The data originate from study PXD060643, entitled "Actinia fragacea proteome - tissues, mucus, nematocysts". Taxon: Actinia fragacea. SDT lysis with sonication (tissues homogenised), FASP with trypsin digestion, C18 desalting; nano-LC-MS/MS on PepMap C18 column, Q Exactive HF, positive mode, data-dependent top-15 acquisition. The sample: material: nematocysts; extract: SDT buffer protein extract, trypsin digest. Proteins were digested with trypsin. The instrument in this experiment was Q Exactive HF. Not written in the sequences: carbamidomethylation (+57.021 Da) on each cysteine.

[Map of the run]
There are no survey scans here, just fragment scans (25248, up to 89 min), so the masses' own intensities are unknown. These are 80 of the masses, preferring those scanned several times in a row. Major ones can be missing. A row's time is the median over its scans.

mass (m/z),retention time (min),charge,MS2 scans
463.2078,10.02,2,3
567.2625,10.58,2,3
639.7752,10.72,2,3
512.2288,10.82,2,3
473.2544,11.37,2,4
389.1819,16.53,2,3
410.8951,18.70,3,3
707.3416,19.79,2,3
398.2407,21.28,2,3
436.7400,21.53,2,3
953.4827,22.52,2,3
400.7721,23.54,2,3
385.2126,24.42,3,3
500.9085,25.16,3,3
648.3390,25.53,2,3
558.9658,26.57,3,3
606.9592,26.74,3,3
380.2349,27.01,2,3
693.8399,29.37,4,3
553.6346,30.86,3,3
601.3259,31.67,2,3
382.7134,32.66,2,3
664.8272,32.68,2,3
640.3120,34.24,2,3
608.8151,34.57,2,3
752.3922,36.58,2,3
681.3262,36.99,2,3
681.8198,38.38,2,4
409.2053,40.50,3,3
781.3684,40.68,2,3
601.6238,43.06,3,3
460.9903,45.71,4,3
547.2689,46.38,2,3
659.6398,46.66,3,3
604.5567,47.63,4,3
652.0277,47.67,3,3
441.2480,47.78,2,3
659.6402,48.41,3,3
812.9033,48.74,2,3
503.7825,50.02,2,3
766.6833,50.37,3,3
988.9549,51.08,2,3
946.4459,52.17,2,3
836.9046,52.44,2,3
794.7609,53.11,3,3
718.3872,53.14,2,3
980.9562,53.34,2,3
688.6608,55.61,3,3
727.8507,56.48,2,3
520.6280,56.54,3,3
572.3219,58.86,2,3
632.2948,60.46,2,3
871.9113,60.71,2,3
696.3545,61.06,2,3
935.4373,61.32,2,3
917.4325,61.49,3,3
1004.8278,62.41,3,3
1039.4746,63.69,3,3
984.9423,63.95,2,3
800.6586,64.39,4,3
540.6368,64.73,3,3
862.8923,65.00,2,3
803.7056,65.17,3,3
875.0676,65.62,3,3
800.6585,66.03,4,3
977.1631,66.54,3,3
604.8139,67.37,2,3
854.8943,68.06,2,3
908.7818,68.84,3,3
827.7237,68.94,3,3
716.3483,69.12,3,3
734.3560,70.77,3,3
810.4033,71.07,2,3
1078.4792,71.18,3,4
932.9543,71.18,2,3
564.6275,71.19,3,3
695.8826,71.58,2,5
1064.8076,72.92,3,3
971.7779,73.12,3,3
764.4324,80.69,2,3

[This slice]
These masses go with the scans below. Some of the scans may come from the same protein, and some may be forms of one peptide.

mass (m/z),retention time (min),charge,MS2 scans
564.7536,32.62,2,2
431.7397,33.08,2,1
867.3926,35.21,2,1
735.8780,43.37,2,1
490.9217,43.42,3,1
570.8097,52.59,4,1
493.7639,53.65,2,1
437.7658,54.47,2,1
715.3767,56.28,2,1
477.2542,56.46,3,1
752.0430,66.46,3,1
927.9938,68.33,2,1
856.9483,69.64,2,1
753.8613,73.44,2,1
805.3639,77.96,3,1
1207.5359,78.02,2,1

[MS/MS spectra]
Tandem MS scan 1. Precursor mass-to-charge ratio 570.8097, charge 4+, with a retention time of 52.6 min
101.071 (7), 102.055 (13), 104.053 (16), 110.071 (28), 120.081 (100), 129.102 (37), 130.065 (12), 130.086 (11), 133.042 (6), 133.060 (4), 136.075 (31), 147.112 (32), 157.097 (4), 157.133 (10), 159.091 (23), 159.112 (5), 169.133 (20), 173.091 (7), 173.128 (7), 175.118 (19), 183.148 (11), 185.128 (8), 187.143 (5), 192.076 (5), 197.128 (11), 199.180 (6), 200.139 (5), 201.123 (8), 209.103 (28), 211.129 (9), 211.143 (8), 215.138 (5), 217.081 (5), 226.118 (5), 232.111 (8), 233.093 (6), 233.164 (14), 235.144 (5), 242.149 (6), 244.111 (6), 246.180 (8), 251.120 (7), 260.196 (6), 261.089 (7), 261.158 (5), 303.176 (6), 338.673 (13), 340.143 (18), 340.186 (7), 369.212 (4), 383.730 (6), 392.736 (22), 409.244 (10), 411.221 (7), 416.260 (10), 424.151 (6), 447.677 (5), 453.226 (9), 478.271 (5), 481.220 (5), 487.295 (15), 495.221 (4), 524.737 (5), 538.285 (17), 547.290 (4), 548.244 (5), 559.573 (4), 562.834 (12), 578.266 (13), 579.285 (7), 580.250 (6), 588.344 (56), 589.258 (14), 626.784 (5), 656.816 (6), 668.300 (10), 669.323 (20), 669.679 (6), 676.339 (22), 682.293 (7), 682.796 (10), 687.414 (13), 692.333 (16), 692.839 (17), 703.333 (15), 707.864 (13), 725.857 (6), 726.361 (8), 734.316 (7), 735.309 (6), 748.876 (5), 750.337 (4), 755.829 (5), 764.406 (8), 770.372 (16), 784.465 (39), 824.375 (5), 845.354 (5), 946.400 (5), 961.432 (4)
Ions assigned:
175.118 → y1
303.176 → y2
416.260 → y3
487.295 → y4
588.344 → y5
687.414 → y6
784.465 → y7
392.736 → y7++
209.103 → b2
340.143 → b3
453.226 → b4
845.354 → b7
656.816 → b11++
692.333 → b12++
748.876 → b13++
383.730 → y7-H2O++
340.186 → int PLE
369.212 → int PVTA
411.221 → int PLEA
101.071 → imm(Q)
102.055 → imm(E)
104.053 → imm(M)
110.071 → imm(H)
136.075 → imm(Y)
692.839 → b12++ isotope
Best hit: AHMLYDNKPLEAIPVTAIQR - 99%

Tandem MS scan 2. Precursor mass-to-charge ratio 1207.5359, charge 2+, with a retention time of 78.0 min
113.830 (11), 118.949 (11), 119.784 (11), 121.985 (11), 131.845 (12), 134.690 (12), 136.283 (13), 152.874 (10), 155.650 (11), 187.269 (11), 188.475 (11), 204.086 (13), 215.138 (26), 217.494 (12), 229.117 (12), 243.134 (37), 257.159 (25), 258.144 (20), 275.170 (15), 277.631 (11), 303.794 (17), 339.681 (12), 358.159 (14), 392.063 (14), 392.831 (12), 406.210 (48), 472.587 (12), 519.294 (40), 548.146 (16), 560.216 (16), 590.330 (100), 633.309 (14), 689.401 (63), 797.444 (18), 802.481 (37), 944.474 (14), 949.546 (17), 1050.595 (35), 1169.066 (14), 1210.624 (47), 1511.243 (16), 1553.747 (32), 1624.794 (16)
Ions assigned:
275.170 → y2
406.210 → y3
519.294 → y4
590.330 → y5
689.401 → y6
802.481 → y7
949.546 → y8
1050.595 → y9
1210.624 → y10
1624.794 → y14
243.134 → b2
358.159 → b3
560.216 → b5
257.159 → y2-H2O
258.144 → y2-NH3
215.138 → a2
229.117 → int DL
Best hit: LEDSDDDADDLCTFIVALMQK - 99%

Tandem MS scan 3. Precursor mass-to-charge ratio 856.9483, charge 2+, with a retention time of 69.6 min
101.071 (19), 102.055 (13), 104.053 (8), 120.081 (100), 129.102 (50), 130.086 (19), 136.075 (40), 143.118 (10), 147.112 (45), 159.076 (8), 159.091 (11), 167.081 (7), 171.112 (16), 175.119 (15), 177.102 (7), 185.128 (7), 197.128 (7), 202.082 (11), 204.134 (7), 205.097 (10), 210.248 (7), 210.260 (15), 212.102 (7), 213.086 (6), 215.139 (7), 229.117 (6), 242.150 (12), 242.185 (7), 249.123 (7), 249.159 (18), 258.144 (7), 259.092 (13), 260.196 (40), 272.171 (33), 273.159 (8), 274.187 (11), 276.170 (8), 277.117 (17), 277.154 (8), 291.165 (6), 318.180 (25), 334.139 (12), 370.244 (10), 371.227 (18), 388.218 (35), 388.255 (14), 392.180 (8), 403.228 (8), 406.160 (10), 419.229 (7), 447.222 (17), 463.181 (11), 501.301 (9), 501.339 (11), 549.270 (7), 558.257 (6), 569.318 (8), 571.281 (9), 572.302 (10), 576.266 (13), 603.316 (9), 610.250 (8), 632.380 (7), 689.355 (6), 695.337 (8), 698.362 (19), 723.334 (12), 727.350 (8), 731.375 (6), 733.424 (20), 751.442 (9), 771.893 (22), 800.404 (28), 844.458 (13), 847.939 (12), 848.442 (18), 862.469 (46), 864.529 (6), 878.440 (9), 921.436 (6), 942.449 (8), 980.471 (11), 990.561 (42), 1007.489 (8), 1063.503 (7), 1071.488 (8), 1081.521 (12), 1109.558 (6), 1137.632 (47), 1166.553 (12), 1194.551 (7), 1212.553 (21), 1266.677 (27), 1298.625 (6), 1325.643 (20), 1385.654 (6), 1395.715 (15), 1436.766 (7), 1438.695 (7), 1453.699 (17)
Ions assigned:
147.112 → y1
260.196 → y2
388.255 → y3
501.339 → y4
632.380 → y5
733.424 → y6
862.469 → y7
990.561 → y8
1137.632 → y9
569.318 → y9++
1266.677 → y10
1395.715 → y11
698.362 → y11++
771.893 → y12++
800.404 → y13++
171.112 → b2
318.180 → b3
447.222 → b4
576.266 → b5
723.334 → b6
980.471 → b8
1081.521 → b9
1212.553 → b10
1325.643 → b11
1453.699 → b12
727.350 → b12++
129.102 → y1-H2O
130.086 → y1-NH3
242.185 → y2-H2O
370.244 → y3-H2O
371.227 → y3-NH3
844.458 → y7-H2O
689.355 → y11-H2O++
558.257 → b5-H2O
1063.503 → b9-H2O
1194.551 → b10-H2O
143.118 → a2
419.229 → a4
695.337 → a6
847.939 → p-H2O++
848.442 → p-NH3++
177.102 → int GF-CO
205.097 → int GF
242.150 → int LQ
249.123 → int FE-CO
258.144 → int KE
259.092 → int EE
276.170 → int FK
277.117 → int FE
334.139 → int GFE
406.160 → int FEE
463.181 → int GFEE
101.071 → imm(Q)
102.055 → imm(E)
104.053 → imm(M)
120.081 → imm(F)
Best hit: LGFEEFKETMLQLK - 99%

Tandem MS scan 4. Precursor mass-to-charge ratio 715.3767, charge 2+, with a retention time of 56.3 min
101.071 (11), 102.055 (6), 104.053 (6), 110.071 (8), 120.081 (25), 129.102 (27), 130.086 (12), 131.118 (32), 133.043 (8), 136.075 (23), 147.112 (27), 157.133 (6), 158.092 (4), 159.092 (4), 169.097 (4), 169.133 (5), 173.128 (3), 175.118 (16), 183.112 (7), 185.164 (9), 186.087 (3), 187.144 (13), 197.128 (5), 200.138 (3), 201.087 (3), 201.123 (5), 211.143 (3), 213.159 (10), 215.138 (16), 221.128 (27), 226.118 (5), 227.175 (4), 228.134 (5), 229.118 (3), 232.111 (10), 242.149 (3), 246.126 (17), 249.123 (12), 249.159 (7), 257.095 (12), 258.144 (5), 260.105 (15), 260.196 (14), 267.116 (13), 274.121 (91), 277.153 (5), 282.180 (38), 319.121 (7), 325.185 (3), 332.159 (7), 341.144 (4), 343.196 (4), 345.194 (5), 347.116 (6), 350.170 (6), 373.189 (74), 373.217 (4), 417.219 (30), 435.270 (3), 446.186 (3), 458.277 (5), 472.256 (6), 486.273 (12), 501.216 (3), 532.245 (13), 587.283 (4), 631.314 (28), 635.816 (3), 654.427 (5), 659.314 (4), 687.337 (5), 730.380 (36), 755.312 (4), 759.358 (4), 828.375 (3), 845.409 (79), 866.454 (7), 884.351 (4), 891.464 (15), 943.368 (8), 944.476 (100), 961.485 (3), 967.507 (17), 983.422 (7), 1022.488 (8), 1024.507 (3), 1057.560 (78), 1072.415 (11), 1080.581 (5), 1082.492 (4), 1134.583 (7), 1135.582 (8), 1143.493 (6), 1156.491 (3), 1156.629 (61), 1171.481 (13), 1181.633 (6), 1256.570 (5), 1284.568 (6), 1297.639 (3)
Ions assigned:
175.118 → y1
417.219 → y3
532.245 → y4
631.314 → y5
730.380 → y6
845.409 → y7
944.476 → y8
1057.560 → y9
1156.629 → y10
274.121 → b2
373.189 → b3
486.273 → b4
158.092 → y1-NH3
828.375 → y7-NH3
246.126 → a2
345.194 → a3
458.277 → a4
185.164 → int VI-CO
213.159 → int VI
232.111 → int CV-CO
260.105 → int CV
472.256 → int CVIV
101.071 → imm(Q)
133.043 → imm(C(cam))
Best hit: LCVIVDVVDQNR - 99%

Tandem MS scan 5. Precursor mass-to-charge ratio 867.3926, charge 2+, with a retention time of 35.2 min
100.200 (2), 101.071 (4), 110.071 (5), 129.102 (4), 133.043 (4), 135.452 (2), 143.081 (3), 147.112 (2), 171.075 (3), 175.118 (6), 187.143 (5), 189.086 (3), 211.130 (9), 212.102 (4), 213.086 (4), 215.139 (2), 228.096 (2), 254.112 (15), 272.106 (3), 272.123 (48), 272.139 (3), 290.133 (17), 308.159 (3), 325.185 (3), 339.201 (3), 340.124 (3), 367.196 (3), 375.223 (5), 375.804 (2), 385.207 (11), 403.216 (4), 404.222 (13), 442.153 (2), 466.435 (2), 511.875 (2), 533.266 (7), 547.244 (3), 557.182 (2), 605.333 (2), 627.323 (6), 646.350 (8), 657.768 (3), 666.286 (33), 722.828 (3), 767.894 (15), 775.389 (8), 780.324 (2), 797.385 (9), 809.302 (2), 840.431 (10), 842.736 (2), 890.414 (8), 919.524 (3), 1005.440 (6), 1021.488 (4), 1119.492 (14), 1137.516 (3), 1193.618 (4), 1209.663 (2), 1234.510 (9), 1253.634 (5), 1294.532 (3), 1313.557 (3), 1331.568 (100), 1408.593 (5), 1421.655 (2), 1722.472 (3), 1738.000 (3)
Ions assigned:
175.118 → y1
404.222 → y4
533.266 → y5
646.350 → y6
775.389 → y7
890.414 → y8
1005.440 → y9
1119.492 → y10
1234.510 → y11
1331.568 → y12
666.286 → y12++
722.828 → y13++
189.086 → b2
290.133 → b3
403.216 → b4
657.768 → y12-NH3++
171.075 → b2-H2O
272.123 → b3-H2O
385.207 → b4-H2O
375.223 → a4
187.143 → int TL-CO
213.086 → int PD
215.139 → int TL
442.153 → int PDND
557.182 → int PDNDD
Best hit: TSTLPDNDDELEGTAR - 99%

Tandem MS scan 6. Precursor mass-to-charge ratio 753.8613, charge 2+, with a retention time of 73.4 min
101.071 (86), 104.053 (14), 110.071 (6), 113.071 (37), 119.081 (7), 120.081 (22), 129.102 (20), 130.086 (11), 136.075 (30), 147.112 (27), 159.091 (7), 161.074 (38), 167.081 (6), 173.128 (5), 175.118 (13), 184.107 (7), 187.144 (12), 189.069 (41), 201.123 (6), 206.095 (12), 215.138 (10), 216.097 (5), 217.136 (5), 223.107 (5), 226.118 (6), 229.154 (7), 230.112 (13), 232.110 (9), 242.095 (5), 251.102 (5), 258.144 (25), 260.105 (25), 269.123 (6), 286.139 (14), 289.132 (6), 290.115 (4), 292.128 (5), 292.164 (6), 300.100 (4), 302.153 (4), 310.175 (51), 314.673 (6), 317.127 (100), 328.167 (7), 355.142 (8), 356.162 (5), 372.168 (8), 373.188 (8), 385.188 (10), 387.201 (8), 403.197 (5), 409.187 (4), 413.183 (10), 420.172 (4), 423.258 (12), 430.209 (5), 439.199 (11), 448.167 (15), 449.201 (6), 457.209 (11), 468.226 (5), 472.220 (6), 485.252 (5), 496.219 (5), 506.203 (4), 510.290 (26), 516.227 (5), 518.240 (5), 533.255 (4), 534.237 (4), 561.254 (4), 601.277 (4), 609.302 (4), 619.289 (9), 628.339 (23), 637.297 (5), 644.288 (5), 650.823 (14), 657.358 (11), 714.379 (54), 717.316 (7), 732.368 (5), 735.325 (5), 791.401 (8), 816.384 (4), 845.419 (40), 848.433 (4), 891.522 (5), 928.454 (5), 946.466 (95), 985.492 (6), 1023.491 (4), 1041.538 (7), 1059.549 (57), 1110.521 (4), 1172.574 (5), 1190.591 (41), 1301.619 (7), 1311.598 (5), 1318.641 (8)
Ions assigned:
147.112 → y1
310.175 → y2
423.258 → y3
510.290 → y4
657.358 → y5
714.379 → y6
845.419 → y7
946.466 → y8
1059.549 → y9
1190.591 → y10
1318.641 → y11
189.069 → b2
317.127 → b3
448.167 → b4
561.254 → b5
129.102 → y1-H2O
130.086 → y1-NH3
292.164 → y2-H2O
928.454 → y8-H2O
1041.538 → y9-H2O
1172.574 → y10-H2O
1301.619 → y11-NH3
650.823 → y11-H2O++
300.100 → b3-NH3
644.288 → b6-H2O
161.074 → a2
289.132 → a3
420.172 → a4
533.255 → a5
173.128 → int SI-CO
187.144 → int LT-CO
201.123 → int SI
215.138 → int LT
232.110 → int MQ-CO
260.105 → int MQ
290.115 → int TMG
292.128 → int GFS
373.188 → int QML
403.197 → int LTMG
101.071 → imm(Q)
104.053 → imm(M)
120.081 → imm(F)
136.075 → imm(Y)
Best hit: GMQMLTMGFSIYK - 99%

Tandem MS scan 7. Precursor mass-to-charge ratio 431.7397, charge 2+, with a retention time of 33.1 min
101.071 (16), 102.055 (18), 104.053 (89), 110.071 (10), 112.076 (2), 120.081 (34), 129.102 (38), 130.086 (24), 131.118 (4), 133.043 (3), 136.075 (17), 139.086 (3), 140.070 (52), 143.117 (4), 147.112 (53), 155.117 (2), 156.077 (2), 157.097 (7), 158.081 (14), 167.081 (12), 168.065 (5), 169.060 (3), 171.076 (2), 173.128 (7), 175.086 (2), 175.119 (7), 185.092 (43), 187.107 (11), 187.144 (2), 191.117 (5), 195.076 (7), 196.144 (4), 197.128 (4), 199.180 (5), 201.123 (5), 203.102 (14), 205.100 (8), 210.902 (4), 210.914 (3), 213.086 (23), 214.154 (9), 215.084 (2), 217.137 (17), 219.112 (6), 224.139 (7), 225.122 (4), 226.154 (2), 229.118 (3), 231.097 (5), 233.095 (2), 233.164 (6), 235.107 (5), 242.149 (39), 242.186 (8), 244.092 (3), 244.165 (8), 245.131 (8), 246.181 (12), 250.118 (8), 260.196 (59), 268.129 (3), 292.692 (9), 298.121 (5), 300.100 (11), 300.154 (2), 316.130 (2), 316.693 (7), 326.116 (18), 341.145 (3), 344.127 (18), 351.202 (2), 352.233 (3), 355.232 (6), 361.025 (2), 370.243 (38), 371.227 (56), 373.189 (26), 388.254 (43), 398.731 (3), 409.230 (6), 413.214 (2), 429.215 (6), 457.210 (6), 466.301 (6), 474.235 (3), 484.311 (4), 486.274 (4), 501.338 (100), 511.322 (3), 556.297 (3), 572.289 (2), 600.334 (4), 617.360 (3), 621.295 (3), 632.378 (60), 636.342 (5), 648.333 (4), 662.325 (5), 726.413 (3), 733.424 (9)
Against scan 3, this peptide measures about 850.42 Da lighter. The peaks in common include scan 3's y1, y2, y3, y4, y5 and y6. Moved by the same mass: that scan's b9 to 231.097 (b2 here).
Ions assigned:
147.112 → y1
260.196 → y2
388.254 → y3
501.338 → y4
632.378 → y5
316.693 → y5++
733.424 → y6
231.097 → b2
129.102 → y1-H2O
130.086 → y1-NH3
242.186 → y2-H2O
370.243 → y3-H2O
371.227 → y3-NH3
484.311 → y4-NH3
213.086 → b2-H2O
344.127 → b3-H2O
457.210 → b4-H2O
102.055 → a1
203.102 → a2
205.100 → int TM-CO
214.154 → int LQ-CO
215.084 → int TM-H2O
217.137 → int ML-CO
233.095 → int TM
242.149 → int LQ
245.131 → int ML
355.232 → int LQL
373.189 → int MLQ
474.235 → int TMLQ
486.274 → int MLQL
101.071 → imm(Q)
104.053 → imm(M)
Best hit: ETMLQLK - 99%

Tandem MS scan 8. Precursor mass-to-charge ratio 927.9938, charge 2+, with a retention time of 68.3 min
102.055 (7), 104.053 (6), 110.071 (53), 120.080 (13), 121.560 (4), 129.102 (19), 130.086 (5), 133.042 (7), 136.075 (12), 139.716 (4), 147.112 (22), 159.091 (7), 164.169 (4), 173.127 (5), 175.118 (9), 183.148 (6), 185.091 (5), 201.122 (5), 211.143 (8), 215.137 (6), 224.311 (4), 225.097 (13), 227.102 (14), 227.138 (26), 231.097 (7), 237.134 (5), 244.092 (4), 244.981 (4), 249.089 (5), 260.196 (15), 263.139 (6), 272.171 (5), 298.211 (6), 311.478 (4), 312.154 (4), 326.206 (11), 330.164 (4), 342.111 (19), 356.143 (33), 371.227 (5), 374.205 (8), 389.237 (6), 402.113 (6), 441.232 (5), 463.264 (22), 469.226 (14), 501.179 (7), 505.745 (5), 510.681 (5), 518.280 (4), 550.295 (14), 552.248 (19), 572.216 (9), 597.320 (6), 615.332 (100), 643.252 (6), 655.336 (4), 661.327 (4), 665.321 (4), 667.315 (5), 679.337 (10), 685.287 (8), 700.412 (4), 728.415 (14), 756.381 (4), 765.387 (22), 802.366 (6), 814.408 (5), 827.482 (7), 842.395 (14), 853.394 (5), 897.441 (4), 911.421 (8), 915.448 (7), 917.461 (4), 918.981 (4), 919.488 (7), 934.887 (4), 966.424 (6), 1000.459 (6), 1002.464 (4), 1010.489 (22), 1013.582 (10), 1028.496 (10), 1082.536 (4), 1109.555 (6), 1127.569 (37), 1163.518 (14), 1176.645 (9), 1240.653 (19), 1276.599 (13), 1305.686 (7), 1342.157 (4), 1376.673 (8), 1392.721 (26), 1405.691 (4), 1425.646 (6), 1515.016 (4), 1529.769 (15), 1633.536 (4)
Ions assigned: none
Best hit: unassigned

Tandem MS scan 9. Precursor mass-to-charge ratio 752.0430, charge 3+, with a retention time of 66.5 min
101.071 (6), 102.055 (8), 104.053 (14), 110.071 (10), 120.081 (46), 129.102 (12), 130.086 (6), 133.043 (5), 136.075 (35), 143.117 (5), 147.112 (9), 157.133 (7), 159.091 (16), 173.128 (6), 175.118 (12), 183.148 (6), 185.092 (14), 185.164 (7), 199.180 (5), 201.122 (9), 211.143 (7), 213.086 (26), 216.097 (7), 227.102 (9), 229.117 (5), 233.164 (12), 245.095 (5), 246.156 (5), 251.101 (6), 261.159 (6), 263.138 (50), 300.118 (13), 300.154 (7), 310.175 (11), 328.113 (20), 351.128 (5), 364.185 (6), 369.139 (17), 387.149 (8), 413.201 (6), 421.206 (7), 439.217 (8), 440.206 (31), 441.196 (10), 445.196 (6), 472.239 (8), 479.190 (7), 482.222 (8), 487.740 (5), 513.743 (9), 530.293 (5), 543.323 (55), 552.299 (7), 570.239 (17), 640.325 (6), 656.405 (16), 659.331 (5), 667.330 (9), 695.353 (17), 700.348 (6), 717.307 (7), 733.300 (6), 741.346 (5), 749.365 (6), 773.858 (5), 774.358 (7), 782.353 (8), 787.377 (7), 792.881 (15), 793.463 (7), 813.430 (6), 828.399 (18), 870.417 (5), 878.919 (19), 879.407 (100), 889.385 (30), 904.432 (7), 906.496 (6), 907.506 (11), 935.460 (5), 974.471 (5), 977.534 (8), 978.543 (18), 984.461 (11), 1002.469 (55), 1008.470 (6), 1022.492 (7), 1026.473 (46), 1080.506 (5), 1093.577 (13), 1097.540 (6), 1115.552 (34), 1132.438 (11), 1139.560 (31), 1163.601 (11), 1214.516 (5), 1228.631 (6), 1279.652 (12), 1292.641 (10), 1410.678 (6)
Ions assigned:
147.112 → y1
310.175 → y2
439.217 → y3
552.299 → y4
667.330 → y5
782.353 → y6
879.407 → y7
440.206 → y7++
1026.473 → y8
513.743 → y8++
1139.560 → y9
216.097 → b2
530.293 → b5
659.331 → b6
774.358 → b7
889.385 → b8
445.196 → b8++
1002.469 → b9
1115.552 → b10
1228.631 → b11
129.102 → y1-H2O
130.086 → y1-NH3
421.206 → y3-H2O
1008.470 → y8-H2O
984.461 → b9-H2O
1097.540 → b10-H2O
974.471 → a9
185.092 → int PD-CO
201.122 → int VE-CO
213.086 → int PD
229.117 → int VE
233.164 → int IF-CO
261.159 → int IF
328.113 → int PDD
441.196 → int PDDI
472.239 → int KVED
570.239 → int PDDIE
733.300 → int PDDIEY
102.055 → imm(E)
120.081 → imm(F)
136.075 → imm(Y)
Best hit: NTSKVEDDLIIFPDDIEYK - 99%

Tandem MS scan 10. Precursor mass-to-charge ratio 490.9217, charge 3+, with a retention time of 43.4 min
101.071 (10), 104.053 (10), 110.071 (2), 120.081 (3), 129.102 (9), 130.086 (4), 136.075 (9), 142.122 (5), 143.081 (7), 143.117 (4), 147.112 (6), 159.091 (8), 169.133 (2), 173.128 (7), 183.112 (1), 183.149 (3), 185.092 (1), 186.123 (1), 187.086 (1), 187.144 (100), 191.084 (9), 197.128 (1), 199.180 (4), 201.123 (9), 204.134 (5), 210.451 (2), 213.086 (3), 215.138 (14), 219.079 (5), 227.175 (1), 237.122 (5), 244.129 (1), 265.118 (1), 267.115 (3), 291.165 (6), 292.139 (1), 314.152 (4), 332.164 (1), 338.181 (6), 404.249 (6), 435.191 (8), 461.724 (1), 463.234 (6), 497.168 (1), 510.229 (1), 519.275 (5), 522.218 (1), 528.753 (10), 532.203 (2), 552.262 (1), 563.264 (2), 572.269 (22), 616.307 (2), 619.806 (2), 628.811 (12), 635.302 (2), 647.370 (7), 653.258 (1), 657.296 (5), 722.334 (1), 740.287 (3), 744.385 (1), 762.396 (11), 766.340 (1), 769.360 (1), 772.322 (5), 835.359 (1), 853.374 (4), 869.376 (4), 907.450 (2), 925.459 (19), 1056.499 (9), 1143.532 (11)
Ions assigned: none
Best hit: no confident match

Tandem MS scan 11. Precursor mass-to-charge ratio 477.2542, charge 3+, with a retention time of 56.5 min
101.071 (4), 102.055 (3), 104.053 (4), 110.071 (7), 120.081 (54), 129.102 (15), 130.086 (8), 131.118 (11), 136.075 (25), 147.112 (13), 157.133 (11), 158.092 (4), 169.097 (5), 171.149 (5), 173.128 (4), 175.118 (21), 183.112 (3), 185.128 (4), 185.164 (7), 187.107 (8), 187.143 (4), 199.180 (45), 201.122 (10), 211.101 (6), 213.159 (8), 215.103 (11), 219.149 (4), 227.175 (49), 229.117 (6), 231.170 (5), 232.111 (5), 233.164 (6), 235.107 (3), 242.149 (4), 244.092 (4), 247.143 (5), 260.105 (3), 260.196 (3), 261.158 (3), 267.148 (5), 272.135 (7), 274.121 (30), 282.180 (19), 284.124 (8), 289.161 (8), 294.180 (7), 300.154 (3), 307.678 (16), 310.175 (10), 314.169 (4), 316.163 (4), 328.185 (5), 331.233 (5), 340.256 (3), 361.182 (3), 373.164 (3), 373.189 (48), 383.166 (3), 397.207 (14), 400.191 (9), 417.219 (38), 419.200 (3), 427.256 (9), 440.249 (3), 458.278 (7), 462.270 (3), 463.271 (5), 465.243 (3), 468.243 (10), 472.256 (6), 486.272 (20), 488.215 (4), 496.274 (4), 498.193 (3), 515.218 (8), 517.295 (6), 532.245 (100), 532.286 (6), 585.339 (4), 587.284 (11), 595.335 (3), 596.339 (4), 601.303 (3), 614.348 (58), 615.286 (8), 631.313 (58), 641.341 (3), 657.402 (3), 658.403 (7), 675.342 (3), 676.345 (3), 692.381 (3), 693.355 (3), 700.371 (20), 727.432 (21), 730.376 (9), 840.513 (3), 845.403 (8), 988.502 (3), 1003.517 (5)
Same neutral mass as scan 4, at another charge and at about the same time. The peaks in common include that scan's b3, b4, y1, y3, y4, y5, y6 and y7.
Ions assigned:
175.118 → y1
289.161 → y2
417.219 → y3
532.245 → y4
631.313 → y5
316.163 → y5++
730.376 → y6
845.403 → y7
274.121 → b2
373.189 → b3
486.272 → b4
585.339 → b5
700.371 → b6
158.092 → y1-NH3
272.135 → y2-NH3
400.191 → y3-NH3
515.218 → y4-NH3
458.278 → a4
314.169 → int VDV
328.185 → int IVD
427.256 → int VIVD
472.256 → int CVIV
101.071 → imm(Q)
Best hit: LCVIVDVVDQNR - 99%

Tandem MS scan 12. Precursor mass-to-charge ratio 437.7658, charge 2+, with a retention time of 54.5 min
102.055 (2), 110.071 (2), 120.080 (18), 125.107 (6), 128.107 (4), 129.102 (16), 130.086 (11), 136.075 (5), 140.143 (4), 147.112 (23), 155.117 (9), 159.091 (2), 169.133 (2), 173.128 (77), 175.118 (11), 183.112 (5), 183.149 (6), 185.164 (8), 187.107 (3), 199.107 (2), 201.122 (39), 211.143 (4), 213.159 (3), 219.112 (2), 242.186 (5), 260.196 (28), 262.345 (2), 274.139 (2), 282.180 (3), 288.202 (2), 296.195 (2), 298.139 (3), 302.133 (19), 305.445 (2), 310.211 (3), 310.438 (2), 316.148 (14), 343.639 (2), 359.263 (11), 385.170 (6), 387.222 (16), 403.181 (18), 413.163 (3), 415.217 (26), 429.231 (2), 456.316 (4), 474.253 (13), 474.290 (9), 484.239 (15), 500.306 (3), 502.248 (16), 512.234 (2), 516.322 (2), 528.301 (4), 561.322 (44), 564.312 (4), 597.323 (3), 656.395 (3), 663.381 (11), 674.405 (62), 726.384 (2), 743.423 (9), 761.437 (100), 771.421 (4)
Ions assigned:
147.112 → y1
260.196 → y2
359.263 → y3
474.290 → y4
561.322 → y5
674.405 → y6
761.437 → y7
201.122 → b2
129.102 → y1-H2O
130.086 → y1-NH3
242.186 → y2-H2O
656.395 → y6-H2O
743.423 → y7-H2O
183.112 → b2-H2O
296.195 → b3-H2O
597.323 → b6-H2O
173.128 → a2
185.164 → int VI-CO
213.159 → int VI
298.139 → int LSD-H2O
302.133 → int SDV
316.148 → int LSD
403.181 → int SLSD
415.217 → int LSDV
Best hit: LSLSDVIK - 99%

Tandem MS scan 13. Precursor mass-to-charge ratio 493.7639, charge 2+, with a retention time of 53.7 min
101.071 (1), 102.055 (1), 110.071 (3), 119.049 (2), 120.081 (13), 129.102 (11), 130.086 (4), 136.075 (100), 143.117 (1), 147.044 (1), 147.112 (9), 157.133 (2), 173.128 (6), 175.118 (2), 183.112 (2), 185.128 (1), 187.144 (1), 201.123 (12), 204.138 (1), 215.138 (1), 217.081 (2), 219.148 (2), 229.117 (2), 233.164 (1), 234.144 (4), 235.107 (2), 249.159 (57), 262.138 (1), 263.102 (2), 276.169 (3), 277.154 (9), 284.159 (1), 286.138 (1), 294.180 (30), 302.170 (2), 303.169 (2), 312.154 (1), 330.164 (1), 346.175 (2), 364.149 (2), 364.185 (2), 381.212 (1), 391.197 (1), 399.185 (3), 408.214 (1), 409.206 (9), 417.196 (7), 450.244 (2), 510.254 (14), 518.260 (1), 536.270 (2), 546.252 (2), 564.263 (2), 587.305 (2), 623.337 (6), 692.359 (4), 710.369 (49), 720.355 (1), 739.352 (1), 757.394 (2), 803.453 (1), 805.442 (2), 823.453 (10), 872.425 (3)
Ions assigned:
147.112 → y1
294.180 → y2
409.206 → y3
510.254 → y4
623.337 → y5
710.369 → y6
823.453 → y7
277.154 → b2
364.185 → b3
129.102 → y1-H2O
130.086 → y1-NH3
276.169 → y2-H2O
391.197 → y3-H2O
303.169 → y5-H2O++
692.359 → y6-H2O
805.442 → y7-H2O
346.175 → b3-H2O
249.159 → a2
173.128 → int LS-CO
183.112 → int LS-H2O
187.144 → int LT-CO
201.123 → int LS
215.138 → int LT
217.081 → int TD
235.107 → int DF-CO
263.102 → int DF
284.159 → int SLT-H2O
302.170 → int SLT
312.154 → int LTD-H2O
330.164 → int LTD
364.149 → int TDF
417.196 → int SLTD
120.081 → imm(F)
136.075 → imm(Y)
Best hit: YLSLTDFK - 99%

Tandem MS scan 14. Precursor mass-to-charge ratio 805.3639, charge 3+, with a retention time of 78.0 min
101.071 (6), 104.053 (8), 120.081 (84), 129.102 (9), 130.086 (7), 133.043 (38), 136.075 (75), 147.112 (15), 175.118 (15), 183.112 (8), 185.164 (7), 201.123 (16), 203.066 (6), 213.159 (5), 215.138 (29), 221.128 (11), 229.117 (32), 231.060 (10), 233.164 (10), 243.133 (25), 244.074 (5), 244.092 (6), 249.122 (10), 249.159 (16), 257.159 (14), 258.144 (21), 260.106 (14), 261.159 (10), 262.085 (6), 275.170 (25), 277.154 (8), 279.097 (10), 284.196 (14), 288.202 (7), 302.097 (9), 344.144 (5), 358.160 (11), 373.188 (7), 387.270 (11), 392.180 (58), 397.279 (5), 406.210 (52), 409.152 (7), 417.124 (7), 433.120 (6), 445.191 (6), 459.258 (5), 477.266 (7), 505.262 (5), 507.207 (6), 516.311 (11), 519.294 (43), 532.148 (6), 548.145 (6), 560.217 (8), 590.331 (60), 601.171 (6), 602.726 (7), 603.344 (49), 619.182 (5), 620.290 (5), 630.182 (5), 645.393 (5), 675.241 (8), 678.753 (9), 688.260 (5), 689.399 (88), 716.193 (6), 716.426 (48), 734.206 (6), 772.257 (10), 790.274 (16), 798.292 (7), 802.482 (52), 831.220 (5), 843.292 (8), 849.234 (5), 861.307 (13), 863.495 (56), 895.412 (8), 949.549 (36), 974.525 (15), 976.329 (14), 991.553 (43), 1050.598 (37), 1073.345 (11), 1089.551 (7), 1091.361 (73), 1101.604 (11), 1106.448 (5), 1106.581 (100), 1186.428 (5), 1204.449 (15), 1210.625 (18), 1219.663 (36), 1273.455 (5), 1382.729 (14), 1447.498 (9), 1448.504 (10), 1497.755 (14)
Same neutral mass as scan 2, in a different charge state and at about the same time. Recurring here: scan 2's y3, y4, y5, y6, y7, y8, y9 and y10.
Ions assigned:
147.112 → y1
275.170 → y2
406.210 → y3
519.294 → y4
590.331 → y5
689.399 → y6
802.482 → y7
949.549 → y8
1050.598 → y9
1210.625 → y10
243.133 → b2
358.160 → b3
445.191 → b4
560.217 → b5
675.241 → b6
790.274 → b7
861.307 → b8
976.329 → b9
1091.361 → b10
1204.449 → b11
129.102 → y1-H2O
130.086 → y1-NH3
257.159 → y2-H2O
258.144 → y2-NH3
772.257 → b7-H2O
843.292 → b8-H2O
1073.345 → b10-H2O
1186.428 → b11-H2O
1447.498 → b13-H2O
215.138 → a2
185.164 → int IV-CO
203.066 → int DS
213.159 → int IV
221.128 → int TF-CO
231.060 → int DD
233.164 → int FI-CO
244.074 → int CT-H2O
249.122 → int TF
260.106 → int MQ
261.159 → int FI
262.085 → int CT
284.196 → int IVA
302.097 → int DDA
344.144 → int DDL
373.188 → int LMQ
397.279 → int IVAL
409.152 → int CTF
417.124 → int DDDA
433.120 → int DSDD
101.071 → imm(Q)
104.053 → imm(M)
120.081 → imm(F)
133.043 → imm(C(cam))
1448.504 → b13-H2O isotope
Best hit: LEDSDDDADDLCTFIVALMQK - 99%
Probable second peptide in the scan: IDYLDQFISEVLR, 2+, precursor 805.93. Ions: y1 175.118, b2 229.117, y2 288.202, y3 387.270, b3 392.180, b4 505.262, y4 516.311, y5 603.344, b5 620.290, y6 716.426, y7 863.495, b7 895.412, y8 991.553, y9 1106.581, y10 1219.663, y11 1382.729, y12 1497.755

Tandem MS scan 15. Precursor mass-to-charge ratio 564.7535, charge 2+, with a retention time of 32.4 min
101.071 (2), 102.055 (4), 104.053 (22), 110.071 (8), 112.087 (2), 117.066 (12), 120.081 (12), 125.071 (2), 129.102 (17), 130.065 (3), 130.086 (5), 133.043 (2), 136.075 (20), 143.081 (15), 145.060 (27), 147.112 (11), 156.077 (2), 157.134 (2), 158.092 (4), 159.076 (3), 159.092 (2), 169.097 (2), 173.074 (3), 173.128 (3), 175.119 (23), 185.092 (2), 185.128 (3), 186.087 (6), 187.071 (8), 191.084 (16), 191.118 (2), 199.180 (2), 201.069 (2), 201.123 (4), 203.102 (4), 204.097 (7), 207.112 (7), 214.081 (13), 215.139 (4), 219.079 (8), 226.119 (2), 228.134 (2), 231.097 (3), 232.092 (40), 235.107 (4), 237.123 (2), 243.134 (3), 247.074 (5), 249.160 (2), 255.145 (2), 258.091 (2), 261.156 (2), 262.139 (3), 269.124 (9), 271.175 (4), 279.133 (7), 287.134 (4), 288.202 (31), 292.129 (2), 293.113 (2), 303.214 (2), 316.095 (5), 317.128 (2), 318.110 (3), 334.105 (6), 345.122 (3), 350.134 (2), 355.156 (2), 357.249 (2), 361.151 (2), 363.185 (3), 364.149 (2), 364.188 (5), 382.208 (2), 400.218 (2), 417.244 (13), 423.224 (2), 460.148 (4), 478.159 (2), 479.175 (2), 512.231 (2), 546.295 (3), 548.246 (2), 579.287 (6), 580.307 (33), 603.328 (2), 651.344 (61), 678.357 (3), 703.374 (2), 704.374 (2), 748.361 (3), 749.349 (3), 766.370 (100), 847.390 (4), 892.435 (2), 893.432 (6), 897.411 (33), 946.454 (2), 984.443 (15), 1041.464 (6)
Ions assigned:
175.119 → y1
288.202 → y2
417.244 → y3
580.307 → y4
651.344 → y5
766.370 → y6
897.411 → y7
984.443 → y8
1041.464 → y9
145.060 → b2
232.092 → b3
478.159 → b5
158.092 → y1-NH3
271.175 → y2-NH3
400.218 → y3-NH3
748.361 → y6-H2O
749.349 → y6-NH3
512.231 → y9-H2O++
214.081 → b3-H2O
345.122 → b4-H2O
460.148 → b5-H2O
117.066 → a2
204.097 → a3
159.076 → int DA-CO
187.071 → int DA
191.084 → int SM-CO
201.069 → int SM-H2O
207.112 → int AY-CO
215.139 → int EL-CO
219.079 → int SM
235.107 → int AY
243.134 → int EL
247.074 → int MD
293.113 → int YE
316.095 → int SMD-H2O
318.110 → int MDA
334.105 → int SMD
350.134 → int DAY
364.149 → int AYE
479.175 → int DAYE
102.055 → imm(E)
104.053 → imm(M)
112.087 → imm(R-NH3)
136.075 → imm(Y)
Best hit: SGSMDAYELR - 99%

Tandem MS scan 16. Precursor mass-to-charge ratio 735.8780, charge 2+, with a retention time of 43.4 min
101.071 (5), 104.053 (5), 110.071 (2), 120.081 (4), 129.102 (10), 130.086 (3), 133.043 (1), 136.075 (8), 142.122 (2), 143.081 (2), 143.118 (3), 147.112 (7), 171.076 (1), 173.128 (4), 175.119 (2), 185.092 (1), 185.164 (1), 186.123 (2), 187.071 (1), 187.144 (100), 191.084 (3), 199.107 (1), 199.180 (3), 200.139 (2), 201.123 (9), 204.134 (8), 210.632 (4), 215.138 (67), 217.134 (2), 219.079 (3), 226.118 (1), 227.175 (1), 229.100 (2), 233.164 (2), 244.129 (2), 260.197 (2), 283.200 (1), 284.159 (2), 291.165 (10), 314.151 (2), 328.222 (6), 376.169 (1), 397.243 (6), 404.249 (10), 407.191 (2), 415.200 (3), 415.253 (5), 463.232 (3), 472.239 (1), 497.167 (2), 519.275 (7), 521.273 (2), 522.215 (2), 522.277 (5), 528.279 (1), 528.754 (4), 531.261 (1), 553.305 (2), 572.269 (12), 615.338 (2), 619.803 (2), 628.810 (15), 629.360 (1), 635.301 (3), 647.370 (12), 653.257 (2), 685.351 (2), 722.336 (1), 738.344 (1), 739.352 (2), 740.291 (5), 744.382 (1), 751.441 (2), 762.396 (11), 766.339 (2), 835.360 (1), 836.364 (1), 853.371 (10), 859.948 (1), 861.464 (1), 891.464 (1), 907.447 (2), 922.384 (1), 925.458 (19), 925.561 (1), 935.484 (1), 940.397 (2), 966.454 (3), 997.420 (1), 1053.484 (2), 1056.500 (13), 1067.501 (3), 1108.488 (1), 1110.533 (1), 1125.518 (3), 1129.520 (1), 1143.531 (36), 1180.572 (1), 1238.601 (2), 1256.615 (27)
Ions assigned: none
Best hit: no peptide assigned

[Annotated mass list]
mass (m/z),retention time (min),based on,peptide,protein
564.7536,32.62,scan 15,SGSMDAYELR,Calpain-B-like isoform X1 (A0A6P8HTG6)
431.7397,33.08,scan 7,ETMLQLK,Calpain-B-like isoform X1 (A0A6P8HTG6)
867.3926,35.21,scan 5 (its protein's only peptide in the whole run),TSTLPDNDDELEGTAR,DNA-directed RNA polymerase subunit beta (A0A6P8I0J9) (rests on one peptide)
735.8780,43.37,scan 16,unassigned,-
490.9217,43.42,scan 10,unassigned,-
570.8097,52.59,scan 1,AHMLYDNKPLEAIPVTAIQR,Arpin (A0A6P8HN54)
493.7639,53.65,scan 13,YLSLTDFK,Large ribosomal subunit protein eL14 (A0A6P8I8S8)
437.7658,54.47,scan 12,LSLSDVIK,Arpin (A0A6P8HN54)
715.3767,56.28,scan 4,LCVIVDVVDQNR,Large ribosomal subunit protein eL14 (A0A6P8I8S8)
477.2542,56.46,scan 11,LCVIVDVVDQNR,Large ribosomal subunit protein eL14 (A0A6P8I8S8)
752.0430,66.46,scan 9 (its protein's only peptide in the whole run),NTSKVEDDLIIFPDDIEYK,Proteasomal ubiquitin receptor ADRM1-A-like isoform X1 (A0A6P8HFS6) (rests on one peptide)
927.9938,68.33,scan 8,unassigned,-
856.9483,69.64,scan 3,LGFEEFKETMLQLK,Calpain-B-like isoform X1 (A0A6P8HTG6)
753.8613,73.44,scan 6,GMQMLTMGFSIYK,Calpain-B-like isoform X1 (A0A6P8HTG6)
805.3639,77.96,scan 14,LEDSDDDADDLCTFIVALMQK,Calpain-B-like isoform X1 (A0A6P8HTG6)
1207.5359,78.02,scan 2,LEDSDDDADDLCTFIVALMQK,Calpain-B-like isoform X1 (A0A6P8HTG6)

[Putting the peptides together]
- Scans 1 and 12: 2 peptides of Arpin (LOC116291108, A0A6P8HN54, Actinia tenebrosa). These scans cover residues 4-23 and 123-130 of its 237 residues.
- Scans 2, 3, 6, 7, 14 and 15: 5 peptides of Calpain-B-like isoform X1 (LOC116292719, A0A6P8HTG6, Actinia tenebrosa). These scans cover residues 365-385, 394-406, 564-577 and 591-600 of its 671 residues.
- Scans 4, 11 and 13: 2 peptides of Large ribosomal subunit protein eL14 (LOC116297418, A0A6P8I8S8, Actinia tenebrosa). These scans cover residues 24-35 and 54-61 of its 136 residues.